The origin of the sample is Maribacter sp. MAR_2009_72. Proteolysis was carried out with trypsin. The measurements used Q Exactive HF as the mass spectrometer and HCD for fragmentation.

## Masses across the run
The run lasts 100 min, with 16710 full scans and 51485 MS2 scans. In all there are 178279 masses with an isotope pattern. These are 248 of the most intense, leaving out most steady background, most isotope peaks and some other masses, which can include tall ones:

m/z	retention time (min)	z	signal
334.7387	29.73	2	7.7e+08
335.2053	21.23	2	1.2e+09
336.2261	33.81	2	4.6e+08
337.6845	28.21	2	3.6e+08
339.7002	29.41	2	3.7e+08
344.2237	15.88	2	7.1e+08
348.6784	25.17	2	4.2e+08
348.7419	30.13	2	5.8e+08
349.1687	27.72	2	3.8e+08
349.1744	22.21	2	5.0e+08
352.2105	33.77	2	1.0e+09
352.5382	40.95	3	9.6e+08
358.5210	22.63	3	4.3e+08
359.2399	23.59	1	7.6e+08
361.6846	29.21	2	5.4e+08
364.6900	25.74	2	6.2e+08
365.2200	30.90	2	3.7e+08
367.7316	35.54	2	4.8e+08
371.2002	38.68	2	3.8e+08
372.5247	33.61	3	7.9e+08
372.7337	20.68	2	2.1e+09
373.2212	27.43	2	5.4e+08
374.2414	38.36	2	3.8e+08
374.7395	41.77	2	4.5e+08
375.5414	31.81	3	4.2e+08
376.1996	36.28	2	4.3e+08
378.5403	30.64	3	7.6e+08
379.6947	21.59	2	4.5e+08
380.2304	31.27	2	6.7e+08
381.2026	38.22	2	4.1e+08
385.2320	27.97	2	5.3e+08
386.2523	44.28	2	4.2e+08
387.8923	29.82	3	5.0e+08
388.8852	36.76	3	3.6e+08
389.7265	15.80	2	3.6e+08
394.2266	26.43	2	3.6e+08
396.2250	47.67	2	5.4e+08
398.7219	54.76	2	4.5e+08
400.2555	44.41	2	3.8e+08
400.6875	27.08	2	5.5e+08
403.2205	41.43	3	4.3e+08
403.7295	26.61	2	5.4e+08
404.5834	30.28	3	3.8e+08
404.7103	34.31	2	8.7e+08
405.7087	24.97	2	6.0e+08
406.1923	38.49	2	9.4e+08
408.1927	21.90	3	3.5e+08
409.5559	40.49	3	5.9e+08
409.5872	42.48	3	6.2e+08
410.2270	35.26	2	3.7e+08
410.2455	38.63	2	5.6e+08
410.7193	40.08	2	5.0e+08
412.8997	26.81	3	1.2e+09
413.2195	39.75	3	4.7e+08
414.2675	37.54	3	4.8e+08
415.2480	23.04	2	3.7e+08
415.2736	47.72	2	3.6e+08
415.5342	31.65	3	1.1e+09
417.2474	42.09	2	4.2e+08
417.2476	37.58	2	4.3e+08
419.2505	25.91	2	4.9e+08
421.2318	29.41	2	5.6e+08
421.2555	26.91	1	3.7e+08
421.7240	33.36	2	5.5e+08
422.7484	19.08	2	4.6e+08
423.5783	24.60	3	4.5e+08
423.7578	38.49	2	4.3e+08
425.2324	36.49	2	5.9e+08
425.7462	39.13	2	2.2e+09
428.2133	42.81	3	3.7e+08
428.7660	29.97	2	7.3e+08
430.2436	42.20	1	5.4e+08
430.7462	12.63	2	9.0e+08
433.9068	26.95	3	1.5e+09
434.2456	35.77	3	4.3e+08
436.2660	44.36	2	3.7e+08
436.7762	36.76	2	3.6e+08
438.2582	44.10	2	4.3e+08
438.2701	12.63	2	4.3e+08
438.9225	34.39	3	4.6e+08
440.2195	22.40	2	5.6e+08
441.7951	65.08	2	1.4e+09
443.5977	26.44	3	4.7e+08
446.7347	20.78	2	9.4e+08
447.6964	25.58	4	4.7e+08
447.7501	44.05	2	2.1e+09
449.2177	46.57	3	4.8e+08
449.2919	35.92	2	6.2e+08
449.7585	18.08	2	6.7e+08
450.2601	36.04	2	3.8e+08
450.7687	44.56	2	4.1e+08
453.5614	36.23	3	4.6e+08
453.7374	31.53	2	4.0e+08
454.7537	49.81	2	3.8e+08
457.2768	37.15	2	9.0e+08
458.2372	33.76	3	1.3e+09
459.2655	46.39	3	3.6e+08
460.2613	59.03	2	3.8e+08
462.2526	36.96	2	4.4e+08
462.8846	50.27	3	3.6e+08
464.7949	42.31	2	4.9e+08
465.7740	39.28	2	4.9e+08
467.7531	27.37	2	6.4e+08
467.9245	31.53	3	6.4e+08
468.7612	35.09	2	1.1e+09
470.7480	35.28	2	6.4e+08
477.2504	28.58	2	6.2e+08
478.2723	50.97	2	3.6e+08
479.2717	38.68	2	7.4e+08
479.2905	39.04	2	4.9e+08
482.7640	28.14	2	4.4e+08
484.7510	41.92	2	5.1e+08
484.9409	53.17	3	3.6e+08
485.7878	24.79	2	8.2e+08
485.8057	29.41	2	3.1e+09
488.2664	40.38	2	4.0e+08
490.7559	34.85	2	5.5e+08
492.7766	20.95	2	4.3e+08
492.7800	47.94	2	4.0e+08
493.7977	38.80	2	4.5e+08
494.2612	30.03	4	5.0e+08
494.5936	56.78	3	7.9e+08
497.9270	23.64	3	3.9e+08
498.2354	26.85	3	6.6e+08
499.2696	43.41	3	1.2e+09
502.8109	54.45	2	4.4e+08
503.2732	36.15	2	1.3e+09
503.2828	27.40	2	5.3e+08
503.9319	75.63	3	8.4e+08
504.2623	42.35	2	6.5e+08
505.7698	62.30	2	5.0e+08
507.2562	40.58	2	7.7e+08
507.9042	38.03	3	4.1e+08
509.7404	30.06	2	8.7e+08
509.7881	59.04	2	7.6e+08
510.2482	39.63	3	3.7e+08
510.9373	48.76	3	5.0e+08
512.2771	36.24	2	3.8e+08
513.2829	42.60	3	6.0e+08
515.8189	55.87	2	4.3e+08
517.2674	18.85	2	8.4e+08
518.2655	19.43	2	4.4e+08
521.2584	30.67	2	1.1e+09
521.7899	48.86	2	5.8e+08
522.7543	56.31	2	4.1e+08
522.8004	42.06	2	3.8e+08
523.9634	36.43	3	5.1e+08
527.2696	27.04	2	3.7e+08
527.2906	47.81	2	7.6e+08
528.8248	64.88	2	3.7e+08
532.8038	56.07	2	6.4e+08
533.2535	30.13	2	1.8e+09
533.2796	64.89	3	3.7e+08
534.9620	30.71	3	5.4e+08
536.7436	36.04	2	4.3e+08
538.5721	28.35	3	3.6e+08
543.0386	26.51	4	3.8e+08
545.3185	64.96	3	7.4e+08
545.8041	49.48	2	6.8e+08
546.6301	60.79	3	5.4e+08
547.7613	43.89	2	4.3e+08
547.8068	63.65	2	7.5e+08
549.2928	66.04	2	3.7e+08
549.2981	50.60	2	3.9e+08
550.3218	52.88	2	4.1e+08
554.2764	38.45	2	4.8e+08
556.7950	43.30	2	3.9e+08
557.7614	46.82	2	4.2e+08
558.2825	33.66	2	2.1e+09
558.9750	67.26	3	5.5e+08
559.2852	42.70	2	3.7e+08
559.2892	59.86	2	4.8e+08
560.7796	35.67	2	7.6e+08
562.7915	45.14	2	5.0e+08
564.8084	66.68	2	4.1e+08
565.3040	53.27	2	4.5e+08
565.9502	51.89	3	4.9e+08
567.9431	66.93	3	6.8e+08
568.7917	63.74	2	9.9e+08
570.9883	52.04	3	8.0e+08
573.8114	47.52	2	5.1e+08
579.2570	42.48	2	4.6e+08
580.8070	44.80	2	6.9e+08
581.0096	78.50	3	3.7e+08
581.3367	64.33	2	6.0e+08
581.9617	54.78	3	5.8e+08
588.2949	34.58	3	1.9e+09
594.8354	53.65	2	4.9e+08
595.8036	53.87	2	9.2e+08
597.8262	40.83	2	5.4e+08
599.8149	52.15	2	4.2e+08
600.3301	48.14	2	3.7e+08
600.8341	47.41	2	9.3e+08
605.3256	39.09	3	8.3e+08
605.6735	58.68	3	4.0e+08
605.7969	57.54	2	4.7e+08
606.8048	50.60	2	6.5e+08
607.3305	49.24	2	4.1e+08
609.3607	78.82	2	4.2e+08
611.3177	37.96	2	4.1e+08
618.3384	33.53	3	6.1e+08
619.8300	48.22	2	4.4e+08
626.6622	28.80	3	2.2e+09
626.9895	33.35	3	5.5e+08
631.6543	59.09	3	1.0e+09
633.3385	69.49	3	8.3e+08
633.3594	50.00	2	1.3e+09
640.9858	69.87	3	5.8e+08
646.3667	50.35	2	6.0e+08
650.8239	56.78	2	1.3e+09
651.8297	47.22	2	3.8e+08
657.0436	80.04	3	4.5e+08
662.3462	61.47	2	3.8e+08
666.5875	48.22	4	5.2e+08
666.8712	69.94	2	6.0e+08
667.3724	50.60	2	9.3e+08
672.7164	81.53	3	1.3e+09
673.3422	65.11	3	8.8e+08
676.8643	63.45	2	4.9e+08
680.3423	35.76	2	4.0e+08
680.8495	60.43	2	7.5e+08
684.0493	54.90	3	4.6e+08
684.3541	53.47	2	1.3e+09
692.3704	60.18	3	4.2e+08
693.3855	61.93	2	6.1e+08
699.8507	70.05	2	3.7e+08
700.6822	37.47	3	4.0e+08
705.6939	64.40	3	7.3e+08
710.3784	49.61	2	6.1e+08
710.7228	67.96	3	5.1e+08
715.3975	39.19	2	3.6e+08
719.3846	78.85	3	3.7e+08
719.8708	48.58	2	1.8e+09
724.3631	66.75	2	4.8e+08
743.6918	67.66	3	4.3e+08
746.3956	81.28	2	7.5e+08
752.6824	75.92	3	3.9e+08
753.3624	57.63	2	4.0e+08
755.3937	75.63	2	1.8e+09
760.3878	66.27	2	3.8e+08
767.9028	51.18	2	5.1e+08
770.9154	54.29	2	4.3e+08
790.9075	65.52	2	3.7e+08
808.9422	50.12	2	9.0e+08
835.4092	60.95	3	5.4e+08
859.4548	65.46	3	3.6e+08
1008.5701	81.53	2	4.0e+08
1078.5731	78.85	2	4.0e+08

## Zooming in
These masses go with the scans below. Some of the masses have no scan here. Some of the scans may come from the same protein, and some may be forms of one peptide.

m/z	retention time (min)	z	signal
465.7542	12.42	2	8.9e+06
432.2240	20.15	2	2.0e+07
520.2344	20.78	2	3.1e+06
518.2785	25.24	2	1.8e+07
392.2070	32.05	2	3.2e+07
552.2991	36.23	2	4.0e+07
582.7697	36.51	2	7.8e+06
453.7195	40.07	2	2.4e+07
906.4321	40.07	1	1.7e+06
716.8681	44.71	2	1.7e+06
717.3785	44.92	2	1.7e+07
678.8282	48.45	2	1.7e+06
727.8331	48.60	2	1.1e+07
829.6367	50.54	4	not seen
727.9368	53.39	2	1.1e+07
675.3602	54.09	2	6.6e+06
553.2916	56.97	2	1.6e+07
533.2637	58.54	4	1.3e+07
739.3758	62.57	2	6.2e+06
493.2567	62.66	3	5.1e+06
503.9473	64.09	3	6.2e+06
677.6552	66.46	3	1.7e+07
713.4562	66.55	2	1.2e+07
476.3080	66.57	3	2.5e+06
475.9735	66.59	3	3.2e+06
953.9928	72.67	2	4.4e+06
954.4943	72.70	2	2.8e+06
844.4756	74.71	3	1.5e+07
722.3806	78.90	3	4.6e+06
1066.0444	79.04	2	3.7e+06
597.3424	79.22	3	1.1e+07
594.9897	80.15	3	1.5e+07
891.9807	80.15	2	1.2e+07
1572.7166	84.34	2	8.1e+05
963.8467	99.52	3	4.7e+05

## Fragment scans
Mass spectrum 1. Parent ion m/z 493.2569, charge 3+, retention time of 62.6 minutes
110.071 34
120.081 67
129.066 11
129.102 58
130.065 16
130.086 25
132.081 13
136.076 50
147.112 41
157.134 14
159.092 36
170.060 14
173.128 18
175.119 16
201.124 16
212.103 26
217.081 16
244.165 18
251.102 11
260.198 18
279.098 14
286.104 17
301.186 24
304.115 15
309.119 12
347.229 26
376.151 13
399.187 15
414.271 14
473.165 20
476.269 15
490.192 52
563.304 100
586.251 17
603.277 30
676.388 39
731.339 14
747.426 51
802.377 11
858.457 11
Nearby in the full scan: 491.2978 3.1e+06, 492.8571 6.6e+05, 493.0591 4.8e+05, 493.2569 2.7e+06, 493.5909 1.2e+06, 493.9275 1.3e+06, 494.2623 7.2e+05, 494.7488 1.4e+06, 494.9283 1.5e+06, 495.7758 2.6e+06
Sequence: NPDYIQALSESIK - almost certain, 99%
Explained peaks: 129.102 y1-H2O, 130.086 y1-NH3, 136.076 immonium Y, 147.112 y1, 173.128 int LS-CO, 201.124 int LS, 212.103 b2, 217.081 int SE, 251.102 int DY-CO, 260.198 y2, 279.098 int DY, 286.104 int SES-H2O, 304.115 int SES, 309.119 b3-H2O, 347.229 y3, 376.151 int PDY, 473.165 b4-NH3, 476.269 y4, 490.192 b4, 563.304 y5, 586.251 b5-NH3, 603.277 b5, 676.388 y6, 731.339 b6, 747.426 y7, 802.377 b7, 858.457 y8-NH3

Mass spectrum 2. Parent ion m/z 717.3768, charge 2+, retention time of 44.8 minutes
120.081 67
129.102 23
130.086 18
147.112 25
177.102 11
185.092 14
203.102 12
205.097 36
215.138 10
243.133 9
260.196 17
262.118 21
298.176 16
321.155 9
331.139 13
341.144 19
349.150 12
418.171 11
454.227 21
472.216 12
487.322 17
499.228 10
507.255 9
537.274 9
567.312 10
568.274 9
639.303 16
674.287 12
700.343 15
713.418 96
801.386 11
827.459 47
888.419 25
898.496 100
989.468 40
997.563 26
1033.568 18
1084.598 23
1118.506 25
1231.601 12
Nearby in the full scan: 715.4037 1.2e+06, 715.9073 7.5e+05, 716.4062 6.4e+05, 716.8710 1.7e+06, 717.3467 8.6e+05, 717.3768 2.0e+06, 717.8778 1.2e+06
Sequence: FGGSSVANPENIIK via the M+1 peak - almost certain, 99%
Source protein: a variant or close relative of Aspartate kinase (SAMN05192540_0026, A0A1H4J1U7, Maribacter dokdonensis)
Explained peaks: 120.081 immonium F, 129.102 y1-H2O, 130.086 y1-NH3, 147.112 y1, 177.102 a2, 205.097 b2, 260.196 y2, 262.118 b3, 321.155 a4, 331.139 b4-H2O, 341.144 int NPE, 349.150 b4, 418.171 b5-H2O, 454.227 int PENI, 487.322 y4, 567.312 int PENII, 713.418 y6, 827.459 y7, 898.496 y8, 997.563 y9, 1084.598 y10

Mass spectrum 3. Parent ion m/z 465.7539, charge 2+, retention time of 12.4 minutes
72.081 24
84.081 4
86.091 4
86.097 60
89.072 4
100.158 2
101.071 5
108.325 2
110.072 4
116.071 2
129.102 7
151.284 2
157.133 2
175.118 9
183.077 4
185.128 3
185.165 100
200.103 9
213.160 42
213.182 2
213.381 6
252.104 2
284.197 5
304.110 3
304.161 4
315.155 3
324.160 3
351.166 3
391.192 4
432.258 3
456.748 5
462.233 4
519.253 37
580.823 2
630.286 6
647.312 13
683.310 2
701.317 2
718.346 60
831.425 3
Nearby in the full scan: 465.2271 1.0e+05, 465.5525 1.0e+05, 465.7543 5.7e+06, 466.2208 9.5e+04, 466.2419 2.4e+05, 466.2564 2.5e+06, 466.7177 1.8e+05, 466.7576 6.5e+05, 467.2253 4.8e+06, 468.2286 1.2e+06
Sequence: VIAQGASER - almost certain, 99%
Source protein: Aspartate kinase (SAMN05192540_0026, A0A1H4J1U7, Maribacter dokdonensis)
Explained peaks: 72.081 immonium V, 86.097 immonium L/I, 101.071 immonium Q, 157.133 int IA-CO, 175.118 y1, 185.128 int IA, 185.165 a2, 200.103 int AQ, 213.160 b2, 284.197 b3, 304.161 y2, 315.155 y6-H2O 2+, 324.160 y6 2+, 351.166 y7-NH3 2+, 391.192 y3, 456.748 parent-H2O 2+, 462.233 y4, 519.253 y5, 630.286 y6-NH3, 647.312 y6, 701.317 y7-NH3, 718.346 y7, 831.425 y8

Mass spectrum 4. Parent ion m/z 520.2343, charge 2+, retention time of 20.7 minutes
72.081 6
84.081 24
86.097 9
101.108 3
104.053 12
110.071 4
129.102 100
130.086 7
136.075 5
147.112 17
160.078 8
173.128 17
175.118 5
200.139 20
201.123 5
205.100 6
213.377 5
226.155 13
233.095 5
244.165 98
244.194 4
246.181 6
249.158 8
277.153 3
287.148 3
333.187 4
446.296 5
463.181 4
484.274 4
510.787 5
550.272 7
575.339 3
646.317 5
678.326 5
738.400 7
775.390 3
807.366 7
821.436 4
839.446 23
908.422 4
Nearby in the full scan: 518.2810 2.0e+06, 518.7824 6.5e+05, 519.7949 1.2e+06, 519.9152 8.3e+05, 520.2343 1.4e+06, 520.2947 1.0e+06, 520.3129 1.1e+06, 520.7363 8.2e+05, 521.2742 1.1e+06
Sequence: MTEQNFNR - highly likely, 90%
Source protein: 3-oxoacid CoA-transferase (V1I91_11245, A0ABU7IUY8, Maribacter cobaltidurans)
Explained peaks: 104.053 immonium M, 175.118 y1, 205.100 a2, 233.095 b2, 550.272 y4, 678.326 y5, 807.366 y6, 908.422 y7

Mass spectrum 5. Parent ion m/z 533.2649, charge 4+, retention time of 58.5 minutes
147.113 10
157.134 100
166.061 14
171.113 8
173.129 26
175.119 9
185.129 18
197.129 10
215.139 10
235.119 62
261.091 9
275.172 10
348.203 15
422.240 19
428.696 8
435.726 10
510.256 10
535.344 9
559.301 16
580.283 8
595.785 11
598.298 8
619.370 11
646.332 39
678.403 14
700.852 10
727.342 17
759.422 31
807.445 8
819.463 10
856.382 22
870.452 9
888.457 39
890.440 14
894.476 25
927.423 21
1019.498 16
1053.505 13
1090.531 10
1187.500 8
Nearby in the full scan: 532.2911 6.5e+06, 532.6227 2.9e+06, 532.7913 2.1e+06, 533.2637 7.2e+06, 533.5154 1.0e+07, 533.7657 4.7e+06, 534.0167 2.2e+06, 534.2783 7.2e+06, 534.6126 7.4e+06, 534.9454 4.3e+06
Sequence: AIPHISYEEAMELSHFGAK - almost certain, 99%
Source protein: Aspartate kinase (SAMN05192540_0026, A0A1H4J1U7, Maribacter dokdonensis)
Explained peaks: 147.113 y1, 157.134 a2, 185.129 b2, 235.119 int PH, 261.091 int ME, 275.172 y3, 348.203 int IPH, 422.240 y4, 435.726 y8-H2O 2+, 510.256 y9 2+, 559.301 y5, 598.298 int PHISY, 646.332 y6, 727.342 int PHISYE, 759.422 y7, 870.452 y8-H2O, 888.457 y8, 1019.498 y9, 1090.531 y10

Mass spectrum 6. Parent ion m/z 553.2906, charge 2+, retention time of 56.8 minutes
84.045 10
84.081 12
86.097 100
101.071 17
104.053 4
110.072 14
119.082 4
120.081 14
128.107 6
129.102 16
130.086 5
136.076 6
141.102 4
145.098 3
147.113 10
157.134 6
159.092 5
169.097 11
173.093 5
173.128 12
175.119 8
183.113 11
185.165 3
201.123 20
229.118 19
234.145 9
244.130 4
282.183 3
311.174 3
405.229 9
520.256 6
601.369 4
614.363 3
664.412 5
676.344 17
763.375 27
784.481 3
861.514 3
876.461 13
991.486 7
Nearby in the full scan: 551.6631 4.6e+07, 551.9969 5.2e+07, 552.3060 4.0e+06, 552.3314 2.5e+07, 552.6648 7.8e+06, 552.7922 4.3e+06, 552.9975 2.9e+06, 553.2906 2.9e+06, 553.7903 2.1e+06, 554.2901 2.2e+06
Sequence: IDLSGVDVMR via the M+1 peak - almost certain, 99%
Source protein: Aspartate kinase (SAMN05192540_0026, A0A1H4J1U7, Maribacter dokdonensis)
Explained peaks: 86.097 immonium L/I, 104.053 immonium M, 175.119 y1, 201.123 a2, 229.118 b2, 244.130 int SGV, 405.229 y3, 520.256 y4, 676.344 y6, 763.375 y7, 876.461 y8, 991.486 y9

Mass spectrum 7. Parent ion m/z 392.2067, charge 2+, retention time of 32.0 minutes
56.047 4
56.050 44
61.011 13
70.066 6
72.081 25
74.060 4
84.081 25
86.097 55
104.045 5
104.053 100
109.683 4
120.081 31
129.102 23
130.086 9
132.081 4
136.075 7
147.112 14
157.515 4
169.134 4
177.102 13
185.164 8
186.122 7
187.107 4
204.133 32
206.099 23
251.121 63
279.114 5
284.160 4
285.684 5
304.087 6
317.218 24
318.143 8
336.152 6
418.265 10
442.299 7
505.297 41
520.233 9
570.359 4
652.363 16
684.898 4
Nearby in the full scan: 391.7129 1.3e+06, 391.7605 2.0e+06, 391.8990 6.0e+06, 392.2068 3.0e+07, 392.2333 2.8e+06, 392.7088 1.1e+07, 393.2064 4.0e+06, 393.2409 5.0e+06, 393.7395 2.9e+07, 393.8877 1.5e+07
Sequence: MFSTLGK - almost certain, 99%
Source protein: Aspartate kinase (SAMN05192540_0026, A0A1H4J1U7, Maribacter dokdonensis)
Explained peaks: 74.060 immonium T, 84.081 immonium K-NH3, 86.097 immonium L/I, 104.053 immonium M, 120.081 immonium F, 129.102 y1-H2O, 130.086 y1-NH3, 147.112 y1, 186.122 y2-H2O, 187.107 y2-NH3, 204.133 y2, 251.121 a2, 279.114 b2, 317.218 y3, 318.143 int FST-H2O, 336.152 int FST, 418.265 y4, 505.297 y5, 652.363 y6

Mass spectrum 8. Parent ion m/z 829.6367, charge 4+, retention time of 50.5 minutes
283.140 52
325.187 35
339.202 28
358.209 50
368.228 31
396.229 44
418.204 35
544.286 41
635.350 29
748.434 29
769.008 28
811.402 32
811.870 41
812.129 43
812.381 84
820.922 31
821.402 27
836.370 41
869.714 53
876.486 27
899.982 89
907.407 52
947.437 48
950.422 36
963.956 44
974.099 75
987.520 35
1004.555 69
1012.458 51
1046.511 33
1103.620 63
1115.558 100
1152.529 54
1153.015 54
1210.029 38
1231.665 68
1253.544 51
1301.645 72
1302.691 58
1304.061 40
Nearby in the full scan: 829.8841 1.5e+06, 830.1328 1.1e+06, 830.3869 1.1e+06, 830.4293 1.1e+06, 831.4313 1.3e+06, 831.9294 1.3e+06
Sequence: APNLAELTSN[+0.9840]GSHEGTNRYEIGNENLDNER - about even, 60%; else APNLAELTSNGSHEGTNRYEIGN[+0.9840]ENLDNER - less likely, 5%
Same sequence; the site is what is uncertain.
Explained peaks, taking the likeliest candidate: 283.140 b3, 325.187 int PNL, 418.204 y3, 811.870 y29 4+, 869.714 y23 3+, 907.407 y24 3+, 947.437 y16 2+, 950.422 y25 3+, 974.099 y26 3+, 1210.029 y21 2+, 1253.544 y22 2+, 1304.061 y23 2+

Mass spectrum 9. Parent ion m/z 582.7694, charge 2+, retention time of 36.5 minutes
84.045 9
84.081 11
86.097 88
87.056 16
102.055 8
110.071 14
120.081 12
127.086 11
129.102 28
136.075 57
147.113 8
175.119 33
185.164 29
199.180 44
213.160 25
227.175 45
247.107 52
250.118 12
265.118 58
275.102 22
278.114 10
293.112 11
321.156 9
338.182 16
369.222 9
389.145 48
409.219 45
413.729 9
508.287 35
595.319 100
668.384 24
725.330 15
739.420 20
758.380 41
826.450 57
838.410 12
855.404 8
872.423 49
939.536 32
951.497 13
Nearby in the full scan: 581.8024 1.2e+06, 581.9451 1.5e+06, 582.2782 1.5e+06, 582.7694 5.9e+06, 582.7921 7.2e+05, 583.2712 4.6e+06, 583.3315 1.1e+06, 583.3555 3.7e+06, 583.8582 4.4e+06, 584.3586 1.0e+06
Sequence: EYNYSVAYR - almost certain, 99%
Explained peaks: 84.045 immonium E-H2O, 87.056 immonium N, 102.055 a1, 136.075 immonium Y, 175.119 y1, 250.118 int YN-CO, 265.118 a2, 275.102 b2-H2O, 278.114 int YN, 293.112 b2, 321.156 y2-NH3, 338.182 y2, 389.145 b3-H2O, 409.219 y3, 508.287 y4, 595.319 y5, 758.380 y6, 855.404 y7-NH3, 872.423 y7
Looks chimeric with: LLISAGTVHVR (2+), giving 227.175 b2, 668.384 y6, 739.420 y7, 826.450 y8, 939.536 y9

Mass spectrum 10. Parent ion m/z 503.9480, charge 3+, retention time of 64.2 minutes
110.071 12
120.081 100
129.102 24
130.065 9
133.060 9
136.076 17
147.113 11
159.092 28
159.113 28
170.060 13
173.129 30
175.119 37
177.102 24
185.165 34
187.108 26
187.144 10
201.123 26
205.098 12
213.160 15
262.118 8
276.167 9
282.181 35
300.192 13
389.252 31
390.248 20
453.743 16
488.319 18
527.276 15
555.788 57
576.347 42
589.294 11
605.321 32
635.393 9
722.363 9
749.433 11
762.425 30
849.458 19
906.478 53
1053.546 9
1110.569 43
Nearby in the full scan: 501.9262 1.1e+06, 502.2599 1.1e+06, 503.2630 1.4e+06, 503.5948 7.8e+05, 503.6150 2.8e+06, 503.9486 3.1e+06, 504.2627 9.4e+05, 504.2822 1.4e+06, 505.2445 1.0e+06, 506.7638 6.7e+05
Sequence: unassigned
Part of the spectrum fits: VSLVGFGSWSVSKR (3+), giving 175.119 y1, 187.108 b2, 300.192 b3, 390.248 y3, 576.347 y5, 762.425 y6, 849.458 y7, 906.478 y8, 1053.546 y9, 1110.569 y10

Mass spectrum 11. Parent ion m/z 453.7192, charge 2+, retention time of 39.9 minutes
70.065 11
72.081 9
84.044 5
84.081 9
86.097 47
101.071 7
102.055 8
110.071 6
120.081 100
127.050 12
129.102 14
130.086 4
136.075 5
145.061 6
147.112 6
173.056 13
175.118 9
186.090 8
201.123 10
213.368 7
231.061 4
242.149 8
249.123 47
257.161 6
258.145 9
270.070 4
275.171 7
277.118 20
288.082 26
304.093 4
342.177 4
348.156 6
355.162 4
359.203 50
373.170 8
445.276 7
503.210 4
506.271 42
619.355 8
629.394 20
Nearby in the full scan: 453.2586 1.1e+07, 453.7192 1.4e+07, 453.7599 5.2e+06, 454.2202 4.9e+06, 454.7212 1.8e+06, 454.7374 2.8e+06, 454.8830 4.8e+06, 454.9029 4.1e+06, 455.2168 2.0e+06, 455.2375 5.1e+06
Sequence: GDDLFPSR - almost certain, 99%
Explained peaks: 70.065 immonium P, 86.097 immonium L/I, 120.081 immonium F, 145.061 a2, 173.056 b2, 175.118 y1, 231.061 int DD, 270.070 b3-H2O, 288.082 b3, 342.177 y3-NH3, 359.203 y3, 506.271 y4, 619.355 y5

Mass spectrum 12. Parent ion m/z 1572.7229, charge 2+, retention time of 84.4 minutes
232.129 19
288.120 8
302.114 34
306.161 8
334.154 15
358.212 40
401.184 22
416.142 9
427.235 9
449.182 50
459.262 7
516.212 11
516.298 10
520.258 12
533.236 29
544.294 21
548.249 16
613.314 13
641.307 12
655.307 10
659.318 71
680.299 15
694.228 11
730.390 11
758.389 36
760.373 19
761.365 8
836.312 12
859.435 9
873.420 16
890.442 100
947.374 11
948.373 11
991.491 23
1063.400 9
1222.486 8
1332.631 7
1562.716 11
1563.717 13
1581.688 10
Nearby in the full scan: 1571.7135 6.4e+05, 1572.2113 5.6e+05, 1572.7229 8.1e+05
Sequence: no peptide assigned

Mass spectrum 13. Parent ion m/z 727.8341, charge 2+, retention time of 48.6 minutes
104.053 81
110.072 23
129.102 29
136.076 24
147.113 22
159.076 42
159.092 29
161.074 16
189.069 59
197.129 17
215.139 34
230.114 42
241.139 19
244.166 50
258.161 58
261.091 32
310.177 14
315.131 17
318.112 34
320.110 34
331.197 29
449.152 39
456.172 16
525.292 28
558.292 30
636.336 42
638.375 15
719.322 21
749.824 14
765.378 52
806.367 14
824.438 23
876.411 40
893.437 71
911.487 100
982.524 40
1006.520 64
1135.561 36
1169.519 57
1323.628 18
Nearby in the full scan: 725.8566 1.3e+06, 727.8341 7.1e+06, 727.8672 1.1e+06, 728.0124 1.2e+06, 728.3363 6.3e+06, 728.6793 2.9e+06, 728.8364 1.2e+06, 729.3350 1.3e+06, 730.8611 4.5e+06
Sequence: MGMEIQEGTFSPK - almost certain, 99%
Explained peaks: 104.053 immonium M, 129.102 y1-H2O, 147.113 y1, 159.076 int GT, 161.074 a2, 189.069 b2, 244.166 y2, 261.091 int ME, 315.131 int QEG, 318.112 int GME, 320.110 b3, 331.197 y3, 449.152 b4, 636.336 y6, 719.322 parent-NH3 2+, 765.378 y7, 876.411 y8-NH3, 893.437 y8, 1006.520 y9, 1135.561 y10, 1323.628 y12

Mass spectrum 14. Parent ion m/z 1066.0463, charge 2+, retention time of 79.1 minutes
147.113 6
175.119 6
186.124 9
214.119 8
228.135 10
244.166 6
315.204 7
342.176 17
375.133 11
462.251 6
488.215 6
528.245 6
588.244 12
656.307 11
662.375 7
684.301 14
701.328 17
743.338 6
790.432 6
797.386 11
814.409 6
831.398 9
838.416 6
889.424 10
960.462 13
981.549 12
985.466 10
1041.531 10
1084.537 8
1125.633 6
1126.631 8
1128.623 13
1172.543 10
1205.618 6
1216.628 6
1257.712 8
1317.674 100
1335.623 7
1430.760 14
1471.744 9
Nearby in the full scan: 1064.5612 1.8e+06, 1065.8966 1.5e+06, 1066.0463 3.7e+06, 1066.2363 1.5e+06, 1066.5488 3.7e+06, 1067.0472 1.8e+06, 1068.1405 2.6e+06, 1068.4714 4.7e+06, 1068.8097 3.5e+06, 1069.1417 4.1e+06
Sequence: NVQMDLIPADMIQSIEVSK - almost certain, 99%
Explained peaks: 147.113 y1, 186.124 a2, 214.119 b2, 228.135 int VQ, 315.204 y3-H2O, 342.176 b3, 375.133 int QMD, 462.251 y4, 488.215 int QMDL, 528.245 int PADMI, 588.244 b5, 656.307 int PADMIQ, 662.375 y6, 684.301 b6-NH3, 701.328 b6, 790.432 y7, 797.386 b7-NH3, 814.409 b7, 1317.674 y12, 1430.760 y13

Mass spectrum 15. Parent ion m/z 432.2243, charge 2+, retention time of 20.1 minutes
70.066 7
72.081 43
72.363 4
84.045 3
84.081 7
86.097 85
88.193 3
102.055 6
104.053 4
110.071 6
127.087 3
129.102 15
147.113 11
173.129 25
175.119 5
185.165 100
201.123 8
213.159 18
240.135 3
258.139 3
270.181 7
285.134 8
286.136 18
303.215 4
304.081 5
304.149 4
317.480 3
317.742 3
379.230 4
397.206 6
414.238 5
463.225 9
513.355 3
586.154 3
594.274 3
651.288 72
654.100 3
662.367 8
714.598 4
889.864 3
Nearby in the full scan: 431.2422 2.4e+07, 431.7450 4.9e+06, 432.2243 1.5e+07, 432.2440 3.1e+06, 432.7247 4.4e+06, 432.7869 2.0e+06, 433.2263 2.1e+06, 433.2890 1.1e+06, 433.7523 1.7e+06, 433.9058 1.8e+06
Sequence: VIGMSNSR - highly likely, 90%
Source protein: Aspartate kinase (SAMN05192540_0026, A0A1H4J1U7, Maribacter dokdonensis)
Explained peaks: 72.081 immonium V, 86.097 immonium L/I, 104.053 immonium M, 175.119 y1, 185.165 a2, 213.159 b2, 270.181 b3, 463.225 y4, 651.288 y6

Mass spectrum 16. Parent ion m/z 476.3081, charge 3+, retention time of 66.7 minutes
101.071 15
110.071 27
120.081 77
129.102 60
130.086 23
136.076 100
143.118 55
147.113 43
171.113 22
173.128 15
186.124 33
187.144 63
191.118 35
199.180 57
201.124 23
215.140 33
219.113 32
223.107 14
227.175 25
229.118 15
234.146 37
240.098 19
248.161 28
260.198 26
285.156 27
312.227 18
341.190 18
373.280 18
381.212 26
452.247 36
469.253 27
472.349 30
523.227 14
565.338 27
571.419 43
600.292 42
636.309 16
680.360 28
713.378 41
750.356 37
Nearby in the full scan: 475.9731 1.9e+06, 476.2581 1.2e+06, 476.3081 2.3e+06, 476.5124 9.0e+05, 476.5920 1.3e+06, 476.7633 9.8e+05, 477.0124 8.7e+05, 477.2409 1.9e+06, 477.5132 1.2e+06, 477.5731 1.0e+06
Sequence: IITSLNNVVVLLK via the M+1 peak - almost certain, 98%
Source protein: Uncharacterized protein (SAMN05192540_1942, A0A1H4NGK5, Maribacter dokdonensis)
Explained peaks: 129.102 y1-H2O, 130.086 y1-NH3, 147.113 y1, 187.144 y3 2+, 199.180 a2, 227.175 b2, 260.198 y2, 312.227 int VVL, 373.280 y3, 472.349 y4, 571.419 y5

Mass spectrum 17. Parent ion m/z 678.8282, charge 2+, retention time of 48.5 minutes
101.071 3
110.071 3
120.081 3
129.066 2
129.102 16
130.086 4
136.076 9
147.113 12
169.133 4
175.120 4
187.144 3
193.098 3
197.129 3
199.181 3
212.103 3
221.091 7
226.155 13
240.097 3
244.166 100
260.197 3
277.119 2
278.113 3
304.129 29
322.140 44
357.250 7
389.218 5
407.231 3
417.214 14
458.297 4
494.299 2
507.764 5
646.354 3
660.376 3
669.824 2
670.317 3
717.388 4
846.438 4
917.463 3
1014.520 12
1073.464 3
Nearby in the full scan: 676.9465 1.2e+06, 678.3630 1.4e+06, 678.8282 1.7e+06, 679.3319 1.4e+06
Sequence: QQENSFEAYLK - highly likely, 90%
Explained peaks: 101.071 a1, 120.081 immonium F, 129.102 y1-H2O, 130.086 y1-NH3, 136.076 immonium Y, 147.113 y1, 240.097 b2-NH3, 260.197 y2, 494.299 y4, 669.824 parent-H2O 2+, 670.317 parent-NH3 2+

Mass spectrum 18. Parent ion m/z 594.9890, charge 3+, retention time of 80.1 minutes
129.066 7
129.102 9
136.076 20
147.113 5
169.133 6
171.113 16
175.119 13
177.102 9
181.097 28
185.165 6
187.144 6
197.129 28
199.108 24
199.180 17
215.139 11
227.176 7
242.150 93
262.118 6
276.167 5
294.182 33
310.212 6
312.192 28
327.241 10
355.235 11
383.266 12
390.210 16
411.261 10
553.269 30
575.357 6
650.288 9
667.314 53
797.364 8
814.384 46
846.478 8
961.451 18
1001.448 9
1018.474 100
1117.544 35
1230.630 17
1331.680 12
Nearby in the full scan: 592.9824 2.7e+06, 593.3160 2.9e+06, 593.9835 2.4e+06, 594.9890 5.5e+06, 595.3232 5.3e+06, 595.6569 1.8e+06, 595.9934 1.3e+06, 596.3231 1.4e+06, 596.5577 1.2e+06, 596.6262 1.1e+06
Sequence: GALLPTLVGFFNYNTR - almost certain, 99%
Explained peaks: 129.066 b2, 136.076 immonium Y, 171.113 int PT-CO, 175.119 y1, 181.097 int PT-H2O, 187.144 int TL-CO, 197.129 int TL-H2O, 199.108 int PT, 199.180 int LL-CO, 215.139 int TL, 227.176 int LL, 242.150 b3, 262.118 int FN, 276.167 y2, 294.182 int LPT-H2O, 312.192 int LPT, 327.241 a4, 355.235 b4, 390.210 y3, 411.261 int PTLV, 553.269 y4, 650.288 y5-NH3, 667.314 y5, 797.364 y6-NH3, 814.384 y6, 961.451 y7, 1001.448 y8-NH3, 1018.474 y8, 1117.544 y9, 1230.630 y10, 1331.680 y11

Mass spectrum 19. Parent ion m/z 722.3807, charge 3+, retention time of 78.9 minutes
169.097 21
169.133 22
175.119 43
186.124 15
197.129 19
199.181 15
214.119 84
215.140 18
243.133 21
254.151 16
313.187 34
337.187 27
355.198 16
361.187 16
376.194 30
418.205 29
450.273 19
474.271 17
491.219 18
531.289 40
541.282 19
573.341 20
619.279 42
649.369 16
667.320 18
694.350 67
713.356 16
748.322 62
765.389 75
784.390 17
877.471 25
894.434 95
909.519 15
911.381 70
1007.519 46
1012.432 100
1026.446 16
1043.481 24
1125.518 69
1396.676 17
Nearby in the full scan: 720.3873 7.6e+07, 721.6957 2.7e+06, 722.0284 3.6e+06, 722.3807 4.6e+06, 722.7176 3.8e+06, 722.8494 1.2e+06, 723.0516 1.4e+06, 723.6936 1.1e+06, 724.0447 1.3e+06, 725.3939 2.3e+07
Sequence: VNVFLPVGTILTYEQDNSR - almost certain, 99%
Explained peaks: 169.133 int PV-CO, 175.119 y1, 186.124 a2, 197.129 int PV, 214.119 b2, 215.140 int TI, 254.151 int PVG, 313.187 b3, 355.198 int PVGT, 361.187 int NVF, 376.194 y3, 474.271 int NVFL, 491.219 y4, 573.341 b5, 619.279 y5, 748.322 y6, 909.519 b9-H2O, 911.381 y7, 1012.432 y8, 1125.518 y9, 1396.676 y12
Looks chimeric with: AGMPAITASGDALLEAYINER (3+), giving 418.205 y3, 531.289 y4, 541.282 b6, 694.350 y5, 765.389 y6, 894.434 y7, 1007.519 y8, 1043.481 b12

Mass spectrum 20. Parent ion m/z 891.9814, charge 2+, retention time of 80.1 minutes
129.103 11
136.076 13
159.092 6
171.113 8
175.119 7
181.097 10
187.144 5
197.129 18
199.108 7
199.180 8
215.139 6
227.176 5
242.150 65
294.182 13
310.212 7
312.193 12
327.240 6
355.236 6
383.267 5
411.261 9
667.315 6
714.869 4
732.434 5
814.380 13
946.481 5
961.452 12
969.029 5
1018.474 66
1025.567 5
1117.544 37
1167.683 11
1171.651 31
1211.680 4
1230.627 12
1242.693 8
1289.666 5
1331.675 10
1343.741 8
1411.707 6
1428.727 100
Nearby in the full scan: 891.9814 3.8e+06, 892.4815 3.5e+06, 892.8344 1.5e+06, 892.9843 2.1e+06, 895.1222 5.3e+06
Same neutral mass as scan 18, at another charge and at about the same time. Shared peaks include that scan's y1, y5, y6, y7, y8, y9, y10 and y11.
Sequence: GALLPTLVGFFNYNTR - almost certain, 99%
Explained peaks: 136.076 immonium Y, 171.113 int PT-CO, 175.119 y1, 181.097 int PT-H2O, 187.144 int TL-CO, 197.129 int TL-H2O, 199.108 int PT, 199.180 int LL-CO, 215.139 int TL, 227.176 int LL, 242.150 b3, 294.182 int LPT-H2O, 312.193 int LPT, 327.240 a4, 355.236 b4, 411.261 int PTLV, 667.315 y5, 714.869 y12 2+, 814.380 y6, 961.452 y7, 1018.474 y8, 1117.544 y9, 1230.627 y10, 1331.675 y11, 1411.707 y12-NH3, 1428.727 y12

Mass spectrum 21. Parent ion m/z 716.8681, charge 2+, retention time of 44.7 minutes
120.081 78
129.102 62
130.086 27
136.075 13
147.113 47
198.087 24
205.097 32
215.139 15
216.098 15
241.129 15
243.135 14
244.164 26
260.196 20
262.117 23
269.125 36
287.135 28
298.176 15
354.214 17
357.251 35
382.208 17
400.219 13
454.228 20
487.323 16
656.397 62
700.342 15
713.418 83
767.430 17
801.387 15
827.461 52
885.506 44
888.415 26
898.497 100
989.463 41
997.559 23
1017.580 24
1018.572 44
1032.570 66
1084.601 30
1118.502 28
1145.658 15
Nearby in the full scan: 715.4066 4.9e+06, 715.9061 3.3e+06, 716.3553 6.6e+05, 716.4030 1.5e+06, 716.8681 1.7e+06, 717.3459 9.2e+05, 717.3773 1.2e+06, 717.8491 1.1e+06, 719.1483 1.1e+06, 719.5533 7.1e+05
Sequence: FGGSSVANPENIIK - highly likely, 90%
Source protein: a variant or close relative of Aspartate kinase (SAMN05192540_0026, A0A1H4J1U7, Maribacter dokdonensis)
Explained peaks: 120.081 immonium F, 129.102 y1-H2O, 130.086 y1-NH3, 147.113 y1, 205.097 b2, 260.196 y2, 262.117 b3, 382.208 int VANP, 454.228 int PENI, 487.323 y4, 713.418 y6, 827.461 y7, 898.497 y8, 997.559 y9, 1084.601 y10

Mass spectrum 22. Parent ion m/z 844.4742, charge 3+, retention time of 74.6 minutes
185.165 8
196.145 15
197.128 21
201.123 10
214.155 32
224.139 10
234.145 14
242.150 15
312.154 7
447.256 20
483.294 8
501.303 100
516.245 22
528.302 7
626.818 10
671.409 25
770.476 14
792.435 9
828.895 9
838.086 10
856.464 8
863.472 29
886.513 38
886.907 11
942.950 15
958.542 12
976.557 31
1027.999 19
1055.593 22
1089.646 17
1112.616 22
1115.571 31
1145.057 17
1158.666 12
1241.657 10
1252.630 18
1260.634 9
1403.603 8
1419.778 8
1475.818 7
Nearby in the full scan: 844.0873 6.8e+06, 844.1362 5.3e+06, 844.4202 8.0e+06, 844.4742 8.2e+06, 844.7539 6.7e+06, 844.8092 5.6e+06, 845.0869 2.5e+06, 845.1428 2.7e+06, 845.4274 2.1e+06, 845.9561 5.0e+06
Sequence: GISHIGNIALISLEGPGMVGIPGISK via the M+1 peak - highly likely, 85%; else GISHIGNIALLSLEGPGMVGIPGISK via the M+1 peak - less likely, 5%
The I/L forms fit the peaks equally well.
Source protein: Aspartate kinase (SAMN05192540_0026, A0A1H4J1U7, Maribacter dokdonensis)
Explained peaks, taking the likeliest candidate: 201.123 int IS, 234.145 y2, 242.150 y5-H2O 2+, 483.294 y5-H2O, 501.303 y5, 528.302 y11 2+, 671.409 y7, 770.476 y8, 792.435 b8, 863.472 b9, 958.542 y10, 976.557 b10, 1055.593 y11, 1089.646 b11, 1112.616 y12, 1158.666 b12-H2O, 1241.657 y13, 1475.818 b15

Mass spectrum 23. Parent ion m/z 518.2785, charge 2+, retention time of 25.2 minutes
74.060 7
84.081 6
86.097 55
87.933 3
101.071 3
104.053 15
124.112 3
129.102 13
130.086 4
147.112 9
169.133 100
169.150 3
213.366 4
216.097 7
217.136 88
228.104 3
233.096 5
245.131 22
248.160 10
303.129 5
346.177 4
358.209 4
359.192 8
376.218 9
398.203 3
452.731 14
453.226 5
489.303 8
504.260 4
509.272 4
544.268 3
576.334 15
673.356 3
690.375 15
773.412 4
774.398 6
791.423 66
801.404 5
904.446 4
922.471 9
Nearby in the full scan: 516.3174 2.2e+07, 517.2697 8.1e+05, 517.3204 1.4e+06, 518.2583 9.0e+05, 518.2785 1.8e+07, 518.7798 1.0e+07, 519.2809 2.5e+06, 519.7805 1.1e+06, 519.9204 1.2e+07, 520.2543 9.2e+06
Sequence: LMTNSLQTK - almost certain, 99%
Explained peaks: 74.060 immonium T, 84.081 immonium K-NH3, 86.097 immonium L/I, 101.071 immonium Q, 104.053 immonium M, 129.102 y1-H2O, 130.086 y1-NH3, 147.112 y1, 216.097 int TN, 217.136 a2, 233.096 int MT, 245.131 b2, 248.160 y2, 303.129 int TNS, 346.177 b3, 358.209 y3-H2O, 359.192 y3-NH3, 376.218 y3, 452.731 y8-H2O 2+, 453.226 y8-NH3 2+, 489.303 y4, 509.272 parent-H2O 2+, 576.334 y5, 673.356 y6-NH3, 690.375 y6, 773.412 y7-H2O, 774.398 y7-NH3, 791.423 y7, 904.446 y8-H2O, 922.471 y8

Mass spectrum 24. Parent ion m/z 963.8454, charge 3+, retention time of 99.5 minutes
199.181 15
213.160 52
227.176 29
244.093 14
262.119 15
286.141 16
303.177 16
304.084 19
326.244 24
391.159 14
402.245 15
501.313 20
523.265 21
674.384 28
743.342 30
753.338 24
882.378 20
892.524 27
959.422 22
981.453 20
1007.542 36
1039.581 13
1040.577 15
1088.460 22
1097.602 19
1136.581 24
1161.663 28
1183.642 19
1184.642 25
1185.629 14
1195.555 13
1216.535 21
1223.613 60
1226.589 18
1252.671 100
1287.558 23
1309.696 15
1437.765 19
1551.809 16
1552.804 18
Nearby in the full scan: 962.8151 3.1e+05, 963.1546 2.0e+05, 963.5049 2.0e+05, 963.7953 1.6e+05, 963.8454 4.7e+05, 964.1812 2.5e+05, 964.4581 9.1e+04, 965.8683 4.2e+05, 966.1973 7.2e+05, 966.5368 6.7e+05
Sequence: VLLLENVHTAAFENLSEDGFSVELIK via the M+2 peak - highly likely, 85%
Explained peaks: 213.160 b2, 326.244 b3, 391.159 int FEN, 892.524 y8, 1007.542 y9, 1136.581 y10, 1161.663 b11, 1223.613 y11, 1437.765 b13, 1551.809 b14, 1552.804 b14 isotope

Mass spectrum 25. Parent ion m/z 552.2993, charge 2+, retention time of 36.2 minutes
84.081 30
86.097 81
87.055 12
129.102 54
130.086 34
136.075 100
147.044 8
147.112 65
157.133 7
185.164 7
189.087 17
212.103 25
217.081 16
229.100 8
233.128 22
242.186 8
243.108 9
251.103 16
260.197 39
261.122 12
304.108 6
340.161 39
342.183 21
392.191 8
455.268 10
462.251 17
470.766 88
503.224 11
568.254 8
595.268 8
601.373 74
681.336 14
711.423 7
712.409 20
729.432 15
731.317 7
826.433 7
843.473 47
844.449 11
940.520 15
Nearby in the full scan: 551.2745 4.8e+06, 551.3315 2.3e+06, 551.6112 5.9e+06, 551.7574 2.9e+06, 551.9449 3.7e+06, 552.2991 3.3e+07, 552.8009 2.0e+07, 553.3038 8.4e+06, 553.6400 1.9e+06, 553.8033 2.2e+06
Sequence: YPNQPMIIK - almost certain, 99%
Source protein: Aspartate kinase (SAMN05192540_0026, A0A1H4J1U7, Maribacter dokdonensis)
Explained peaks: 84.081 immonium K-NH3, 86.097 immonium L/I, 87.055 immonium N, 129.102 y1-H2O, 130.086 y1-NH3, 136.075 immonium Y, 147.112 y1, 212.103 int PN, 229.100 int PM, 233.128 a2, 242.186 y2-H2O, 243.108 int NQ, 260.197 y2, 261.122 b2, 340.161 int PNQ, 342.183 int PMI, 455.268 int PMII, 462.251 y8-NH3 2+, 470.766 y8 2+, 503.224 b4, 568.254 int PNQPM, 601.373 y5, 681.336 int PNQPMI, 712.409 y6-NH3, 729.432 y6, 731.317 b6, 843.473 y7, 940.520 y8

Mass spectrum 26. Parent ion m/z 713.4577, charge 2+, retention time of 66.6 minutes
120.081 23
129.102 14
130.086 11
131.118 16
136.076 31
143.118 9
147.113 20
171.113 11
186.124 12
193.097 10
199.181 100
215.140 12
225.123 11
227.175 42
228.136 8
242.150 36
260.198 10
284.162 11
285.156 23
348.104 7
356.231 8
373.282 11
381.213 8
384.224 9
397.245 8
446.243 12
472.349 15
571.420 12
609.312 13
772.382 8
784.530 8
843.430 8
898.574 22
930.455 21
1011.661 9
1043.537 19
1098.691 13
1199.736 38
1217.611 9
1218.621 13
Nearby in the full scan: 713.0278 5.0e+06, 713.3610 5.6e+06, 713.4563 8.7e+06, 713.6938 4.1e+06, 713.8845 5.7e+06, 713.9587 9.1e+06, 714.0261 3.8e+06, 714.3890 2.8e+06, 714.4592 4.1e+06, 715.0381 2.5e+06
Sequence: IITSLNNVVVLLK - almost certain, 99%
Source protein: Uncharacterized protein (SAMN05192540_1942, A0A1H4NGK5, Maribacter dokdonensis)
Explained peaks: 129.102 y1-H2O, 130.086 y1-NH3, 147.113 y1, 199.181 a2, 215.140 int IT, 227.175 b2, 228.136 int LN, 260.198 y2, 373.282 y3, 397.245 b4-H2O, 472.349 y4, 571.420 y5, 784.530 y7, 898.574 y8, 1011.661 y9, 1098.691 y10, 1199.736 y11
Looks chimeric with: GLNVLSYDLAFSK (2+), giving 171.113 b2, 285.156 b3, 381.213 y3, 384.224 b4, 843.430 y7, 930.455 y8, 1043.537 y9

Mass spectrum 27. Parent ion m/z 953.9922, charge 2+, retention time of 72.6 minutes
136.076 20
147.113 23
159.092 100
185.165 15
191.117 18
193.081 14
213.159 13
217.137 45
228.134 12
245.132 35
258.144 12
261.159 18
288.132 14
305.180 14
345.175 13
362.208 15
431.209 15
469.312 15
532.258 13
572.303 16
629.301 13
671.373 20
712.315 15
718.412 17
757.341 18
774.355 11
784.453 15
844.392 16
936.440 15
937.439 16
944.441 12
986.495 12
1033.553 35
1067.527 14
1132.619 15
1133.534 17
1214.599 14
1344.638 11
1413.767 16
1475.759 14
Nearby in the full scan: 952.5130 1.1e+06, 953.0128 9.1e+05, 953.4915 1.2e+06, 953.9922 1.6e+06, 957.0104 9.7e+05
Sequence: MLWTNQVSDLKQVLGSS via the M+1 peak - highly likely, 90%
Explained peaks: 159.092 immonium W, 185.165 int VL-CO, 193.081 y2, 213.159 int VL, 217.137 a2, 228.134 int QV, 245.132 b2, 258.144 int LGS, 288.132 int WT, 345.175 y4-H2O, 431.209 b3, 469.312 int LKQV, 532.258 b4, 572.303 y6-H2O, 718.412 y7, 757.341 b6-NH3, 774.355 b6, 1033.553 y10, 1132.619 y11, 1475.759 y14

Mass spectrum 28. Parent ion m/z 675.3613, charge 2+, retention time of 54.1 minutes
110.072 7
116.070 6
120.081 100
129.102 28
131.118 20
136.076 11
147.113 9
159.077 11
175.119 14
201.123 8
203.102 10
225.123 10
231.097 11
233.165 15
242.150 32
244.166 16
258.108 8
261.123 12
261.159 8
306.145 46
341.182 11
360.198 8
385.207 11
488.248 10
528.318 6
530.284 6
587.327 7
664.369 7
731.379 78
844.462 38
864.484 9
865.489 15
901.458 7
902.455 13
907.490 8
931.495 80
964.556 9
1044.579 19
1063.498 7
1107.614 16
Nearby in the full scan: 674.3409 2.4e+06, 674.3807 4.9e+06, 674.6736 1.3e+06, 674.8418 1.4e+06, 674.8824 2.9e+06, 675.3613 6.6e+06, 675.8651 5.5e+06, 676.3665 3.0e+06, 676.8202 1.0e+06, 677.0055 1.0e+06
Sequence: SAFLSLGSNLGQR - almost certain, 99%
Explained peaks: 120.081 immonium F, 159.077 b2, 175.119 y1, 201.123 int LS, 233.165 int FL-CO, 261.159 int FL, 306.145 b3, 360.198 y3, 488.248 b5-H2O, 587.327 y5, 731.379 y7, 844.462 y8, 931.495 y9, 1044.579 y10

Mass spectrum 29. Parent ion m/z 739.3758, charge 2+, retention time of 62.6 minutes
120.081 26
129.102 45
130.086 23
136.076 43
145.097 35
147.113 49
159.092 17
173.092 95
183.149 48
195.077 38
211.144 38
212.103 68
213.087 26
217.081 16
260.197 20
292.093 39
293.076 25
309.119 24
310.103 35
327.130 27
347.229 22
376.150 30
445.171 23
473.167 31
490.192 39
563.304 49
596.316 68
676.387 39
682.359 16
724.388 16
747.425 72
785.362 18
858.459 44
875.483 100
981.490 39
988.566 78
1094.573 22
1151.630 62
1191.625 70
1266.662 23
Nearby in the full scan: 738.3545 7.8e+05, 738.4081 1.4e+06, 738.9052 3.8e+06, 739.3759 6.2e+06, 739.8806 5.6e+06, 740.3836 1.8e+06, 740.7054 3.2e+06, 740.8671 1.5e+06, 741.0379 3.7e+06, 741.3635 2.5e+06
Same neutral mass as scan 1, in a different charge state and at about the same time. The peaks in common include scan 1's b2, b4, y1, y2, y3, y5, y6 and y7.
Sequence: NPDYIQALSESIK - highly likely, 90%
Explained peaks: 129.102 y1-H2O, 130.086 y1-NH3, 136.076 immonium Y, 147.113 y1, 195.077 b2-NH3, 212.103 b2, 213.087 int PD, 217.081 int SE, 260.197 y2, 309.119 b3-H2O, 310.103 b3-NH3, 327.130 b3, 347.229 y3, 376.150 int PDY, 473.167 b4-NH3, 490.192 b4, 563.304 y5, 676.387 y6, 682.359 y12 2+, 747.425 y7, 858.459 y8-NH3, 875.483 y8, 988.566 y9, 1151.630 y10, 1266.662 y11

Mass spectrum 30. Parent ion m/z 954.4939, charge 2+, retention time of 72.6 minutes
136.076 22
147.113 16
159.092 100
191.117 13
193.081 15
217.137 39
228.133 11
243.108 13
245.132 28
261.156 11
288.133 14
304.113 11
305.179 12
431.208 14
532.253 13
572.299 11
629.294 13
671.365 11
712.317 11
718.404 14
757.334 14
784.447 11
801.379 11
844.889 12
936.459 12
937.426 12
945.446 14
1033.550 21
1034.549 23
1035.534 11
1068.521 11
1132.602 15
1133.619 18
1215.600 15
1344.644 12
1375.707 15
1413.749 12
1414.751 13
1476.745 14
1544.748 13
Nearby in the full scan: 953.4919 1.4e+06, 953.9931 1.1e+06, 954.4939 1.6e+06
Sequence: MLWTN[+0.9840]QVSDLKQVLGSS via the M+1 peak - about even, 45%; else MLWTNQVSDLKQVLGSS via the M+2 peak - less likely, 35%; else MLWTNQ[+0.9840]VSDLKQVLGSS via the M+1 peak - less likely, 10%
Deamidation and a 13C precursor both add about 1 Da.
Explained peaks, taking the likeliest candidate: 159.092 immonium W, 193.081 y2, 217.137 a2, 228.133 int QV, 245.132 b2, 288.133 int WT, 431.208 b3, 532.253 b4, 572.299 y6-H2O, 718.404 y7, 757.334 b6-H2O, 945.446 parent-NH3 2+, 1033.550 y10, 1034.549 y10 isotope, 1132.602 y11, 1375.707 y13, 1476.745 y14, 1544.748 b13

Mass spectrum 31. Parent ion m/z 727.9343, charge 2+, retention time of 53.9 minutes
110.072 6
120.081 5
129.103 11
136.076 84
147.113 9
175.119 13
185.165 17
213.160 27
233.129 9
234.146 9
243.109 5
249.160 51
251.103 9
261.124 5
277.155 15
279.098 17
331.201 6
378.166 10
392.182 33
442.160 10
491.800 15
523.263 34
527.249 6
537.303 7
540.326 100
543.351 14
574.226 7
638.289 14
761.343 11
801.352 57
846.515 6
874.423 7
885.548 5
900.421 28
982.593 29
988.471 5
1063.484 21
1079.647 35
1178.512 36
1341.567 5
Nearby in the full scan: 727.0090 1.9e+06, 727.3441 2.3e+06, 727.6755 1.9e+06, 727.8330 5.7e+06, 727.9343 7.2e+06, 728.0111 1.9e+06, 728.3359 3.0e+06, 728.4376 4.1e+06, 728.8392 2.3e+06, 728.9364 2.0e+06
Sequence: VLYPPTIQPVLSK - almost certain, 99%
Source protein: Aspartate kinase (SAMN05192540_0026, A0A1H4J1U7, Maribacter dokdonensis)
Explained peaks: 129.103 y1-H2O, 136.076 immonium Y, 147.113 y1, 185.165 a2, 213.160 b2, 233.129 int YP-CO, 234.146 y2, 261.124 int YP, 491.800 y9 2+, 537.303 int PPTIQ, 540.326 y10 2+, 543.351 y5, 885.548 y8, 982.593 y9, 1079.647 y10
Looks chimeric with: LYDYVYDYANR (2+), giving 175.119 y1, 277.155 b2, 392.182 b3, 523.263 y4, 638.289 y5, 801.352 y6, 900.421 y7, 1063.484 y8, 1178.512 y9, 1341.567 y10

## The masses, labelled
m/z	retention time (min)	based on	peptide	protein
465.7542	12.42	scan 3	VIAQGASER	Aspartate kinase (A0A1H4J1U7)
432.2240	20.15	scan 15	VIGMSNSR	Aspartate kinase (A0A1H4J1U7)
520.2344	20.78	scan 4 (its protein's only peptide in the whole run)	MTEQNFNR	3-oxoacid CoA-transferase (A0ABU7IUY8) (rests on one peptide)
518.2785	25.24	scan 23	LMTNSLQTK	-
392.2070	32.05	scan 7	MFSTLGK	Aspartate kinase (A0A1H4J1U7)
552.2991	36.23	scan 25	YPNQPMIIK	Aspartate kinase (A0A1H4J1U7)
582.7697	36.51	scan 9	EYNYSVAYR	-
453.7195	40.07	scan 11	GDDLFPSR	-
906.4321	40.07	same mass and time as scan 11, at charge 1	GDDLFPSR	-
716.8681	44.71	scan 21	FGGSSVANPENIIK	a variant or close relative of Aspartate kinase (A0A1H4J1U7)
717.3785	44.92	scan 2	FGGSSVANPENIIK via the M+1 peak	a variant or close relative of Aspartate kinase (A0A1H4J1U7)
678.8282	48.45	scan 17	QQENSFEAYLK	-
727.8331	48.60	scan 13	MGMEIQEGTFSPK	-
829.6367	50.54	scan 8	APNLAELTSN[+0.9840]GSHEGTNRYEIGNENLDNER (uncertain)	-
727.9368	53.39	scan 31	VLYPPTIQPVLSK	Aspartate kinase (A0A1H4J1U7)
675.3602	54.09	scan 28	SAFLSLGSNLGQR	-
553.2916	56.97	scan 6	IDLSGVDVMR via the M+1 peak	Aspartate kinase (A0A1H4J1U7)
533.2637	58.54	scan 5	AIPHISYEEAMELSHFGAK	Aspartate kinase (A0A1H4J1U7)
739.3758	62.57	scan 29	NPDYIQALSESIK	-
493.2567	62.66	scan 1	NPDYIQALSESIK	-
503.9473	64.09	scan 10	unlabelled	-
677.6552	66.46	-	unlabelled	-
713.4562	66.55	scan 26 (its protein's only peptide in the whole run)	IITSLNNVVVLLK	Uncharacterized protein (A0A1H4NGK5) (rests on one peptide)
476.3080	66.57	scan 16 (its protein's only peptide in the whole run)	IITSLNNVVVLLK via the M+1 peak	Uncharacterized protein (A0A1H4NGK5) (rests on one peptide)
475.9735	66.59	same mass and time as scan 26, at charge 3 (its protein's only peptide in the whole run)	IITSLNNVVVLLK	Uncharacterized protein (A0A1H4NGK5) (rests on one peptide)
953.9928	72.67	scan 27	MLWTNQVSDLKQVLGSS via the M+1 peak	-
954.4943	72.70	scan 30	MLWTN[+0.9840]QVSDLKQVLGSS via the M+1 peak (uncertain)	-
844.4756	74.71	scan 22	GISHIGNIALISLEGPGMVGIPGISK via the M+1 peak	Aspartate kinase (A0A1H4J1U7)
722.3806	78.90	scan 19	VNVFLPVGTILTYEQDNSR	-
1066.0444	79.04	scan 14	NVQMDLIPADMIQSIEVSK	-
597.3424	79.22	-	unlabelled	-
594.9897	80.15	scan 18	GALLPTLVGFFNYNTR	-
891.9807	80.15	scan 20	GALLPTLVGFFNYNTR	-
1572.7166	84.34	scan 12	unlabelled	-
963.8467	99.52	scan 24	VLLLENVHTAAFENLSEDGFSVELIK via the M+2 peak	-

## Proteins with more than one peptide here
- Scans 2, 3, 5, 6, 7, 15, 21, 22, 25 and 31: 9 peptides of Aspartate kinase (SAMN05192540_0026, A0A1H4J1U7, Maribacter dokdonensis) or of its close relatives.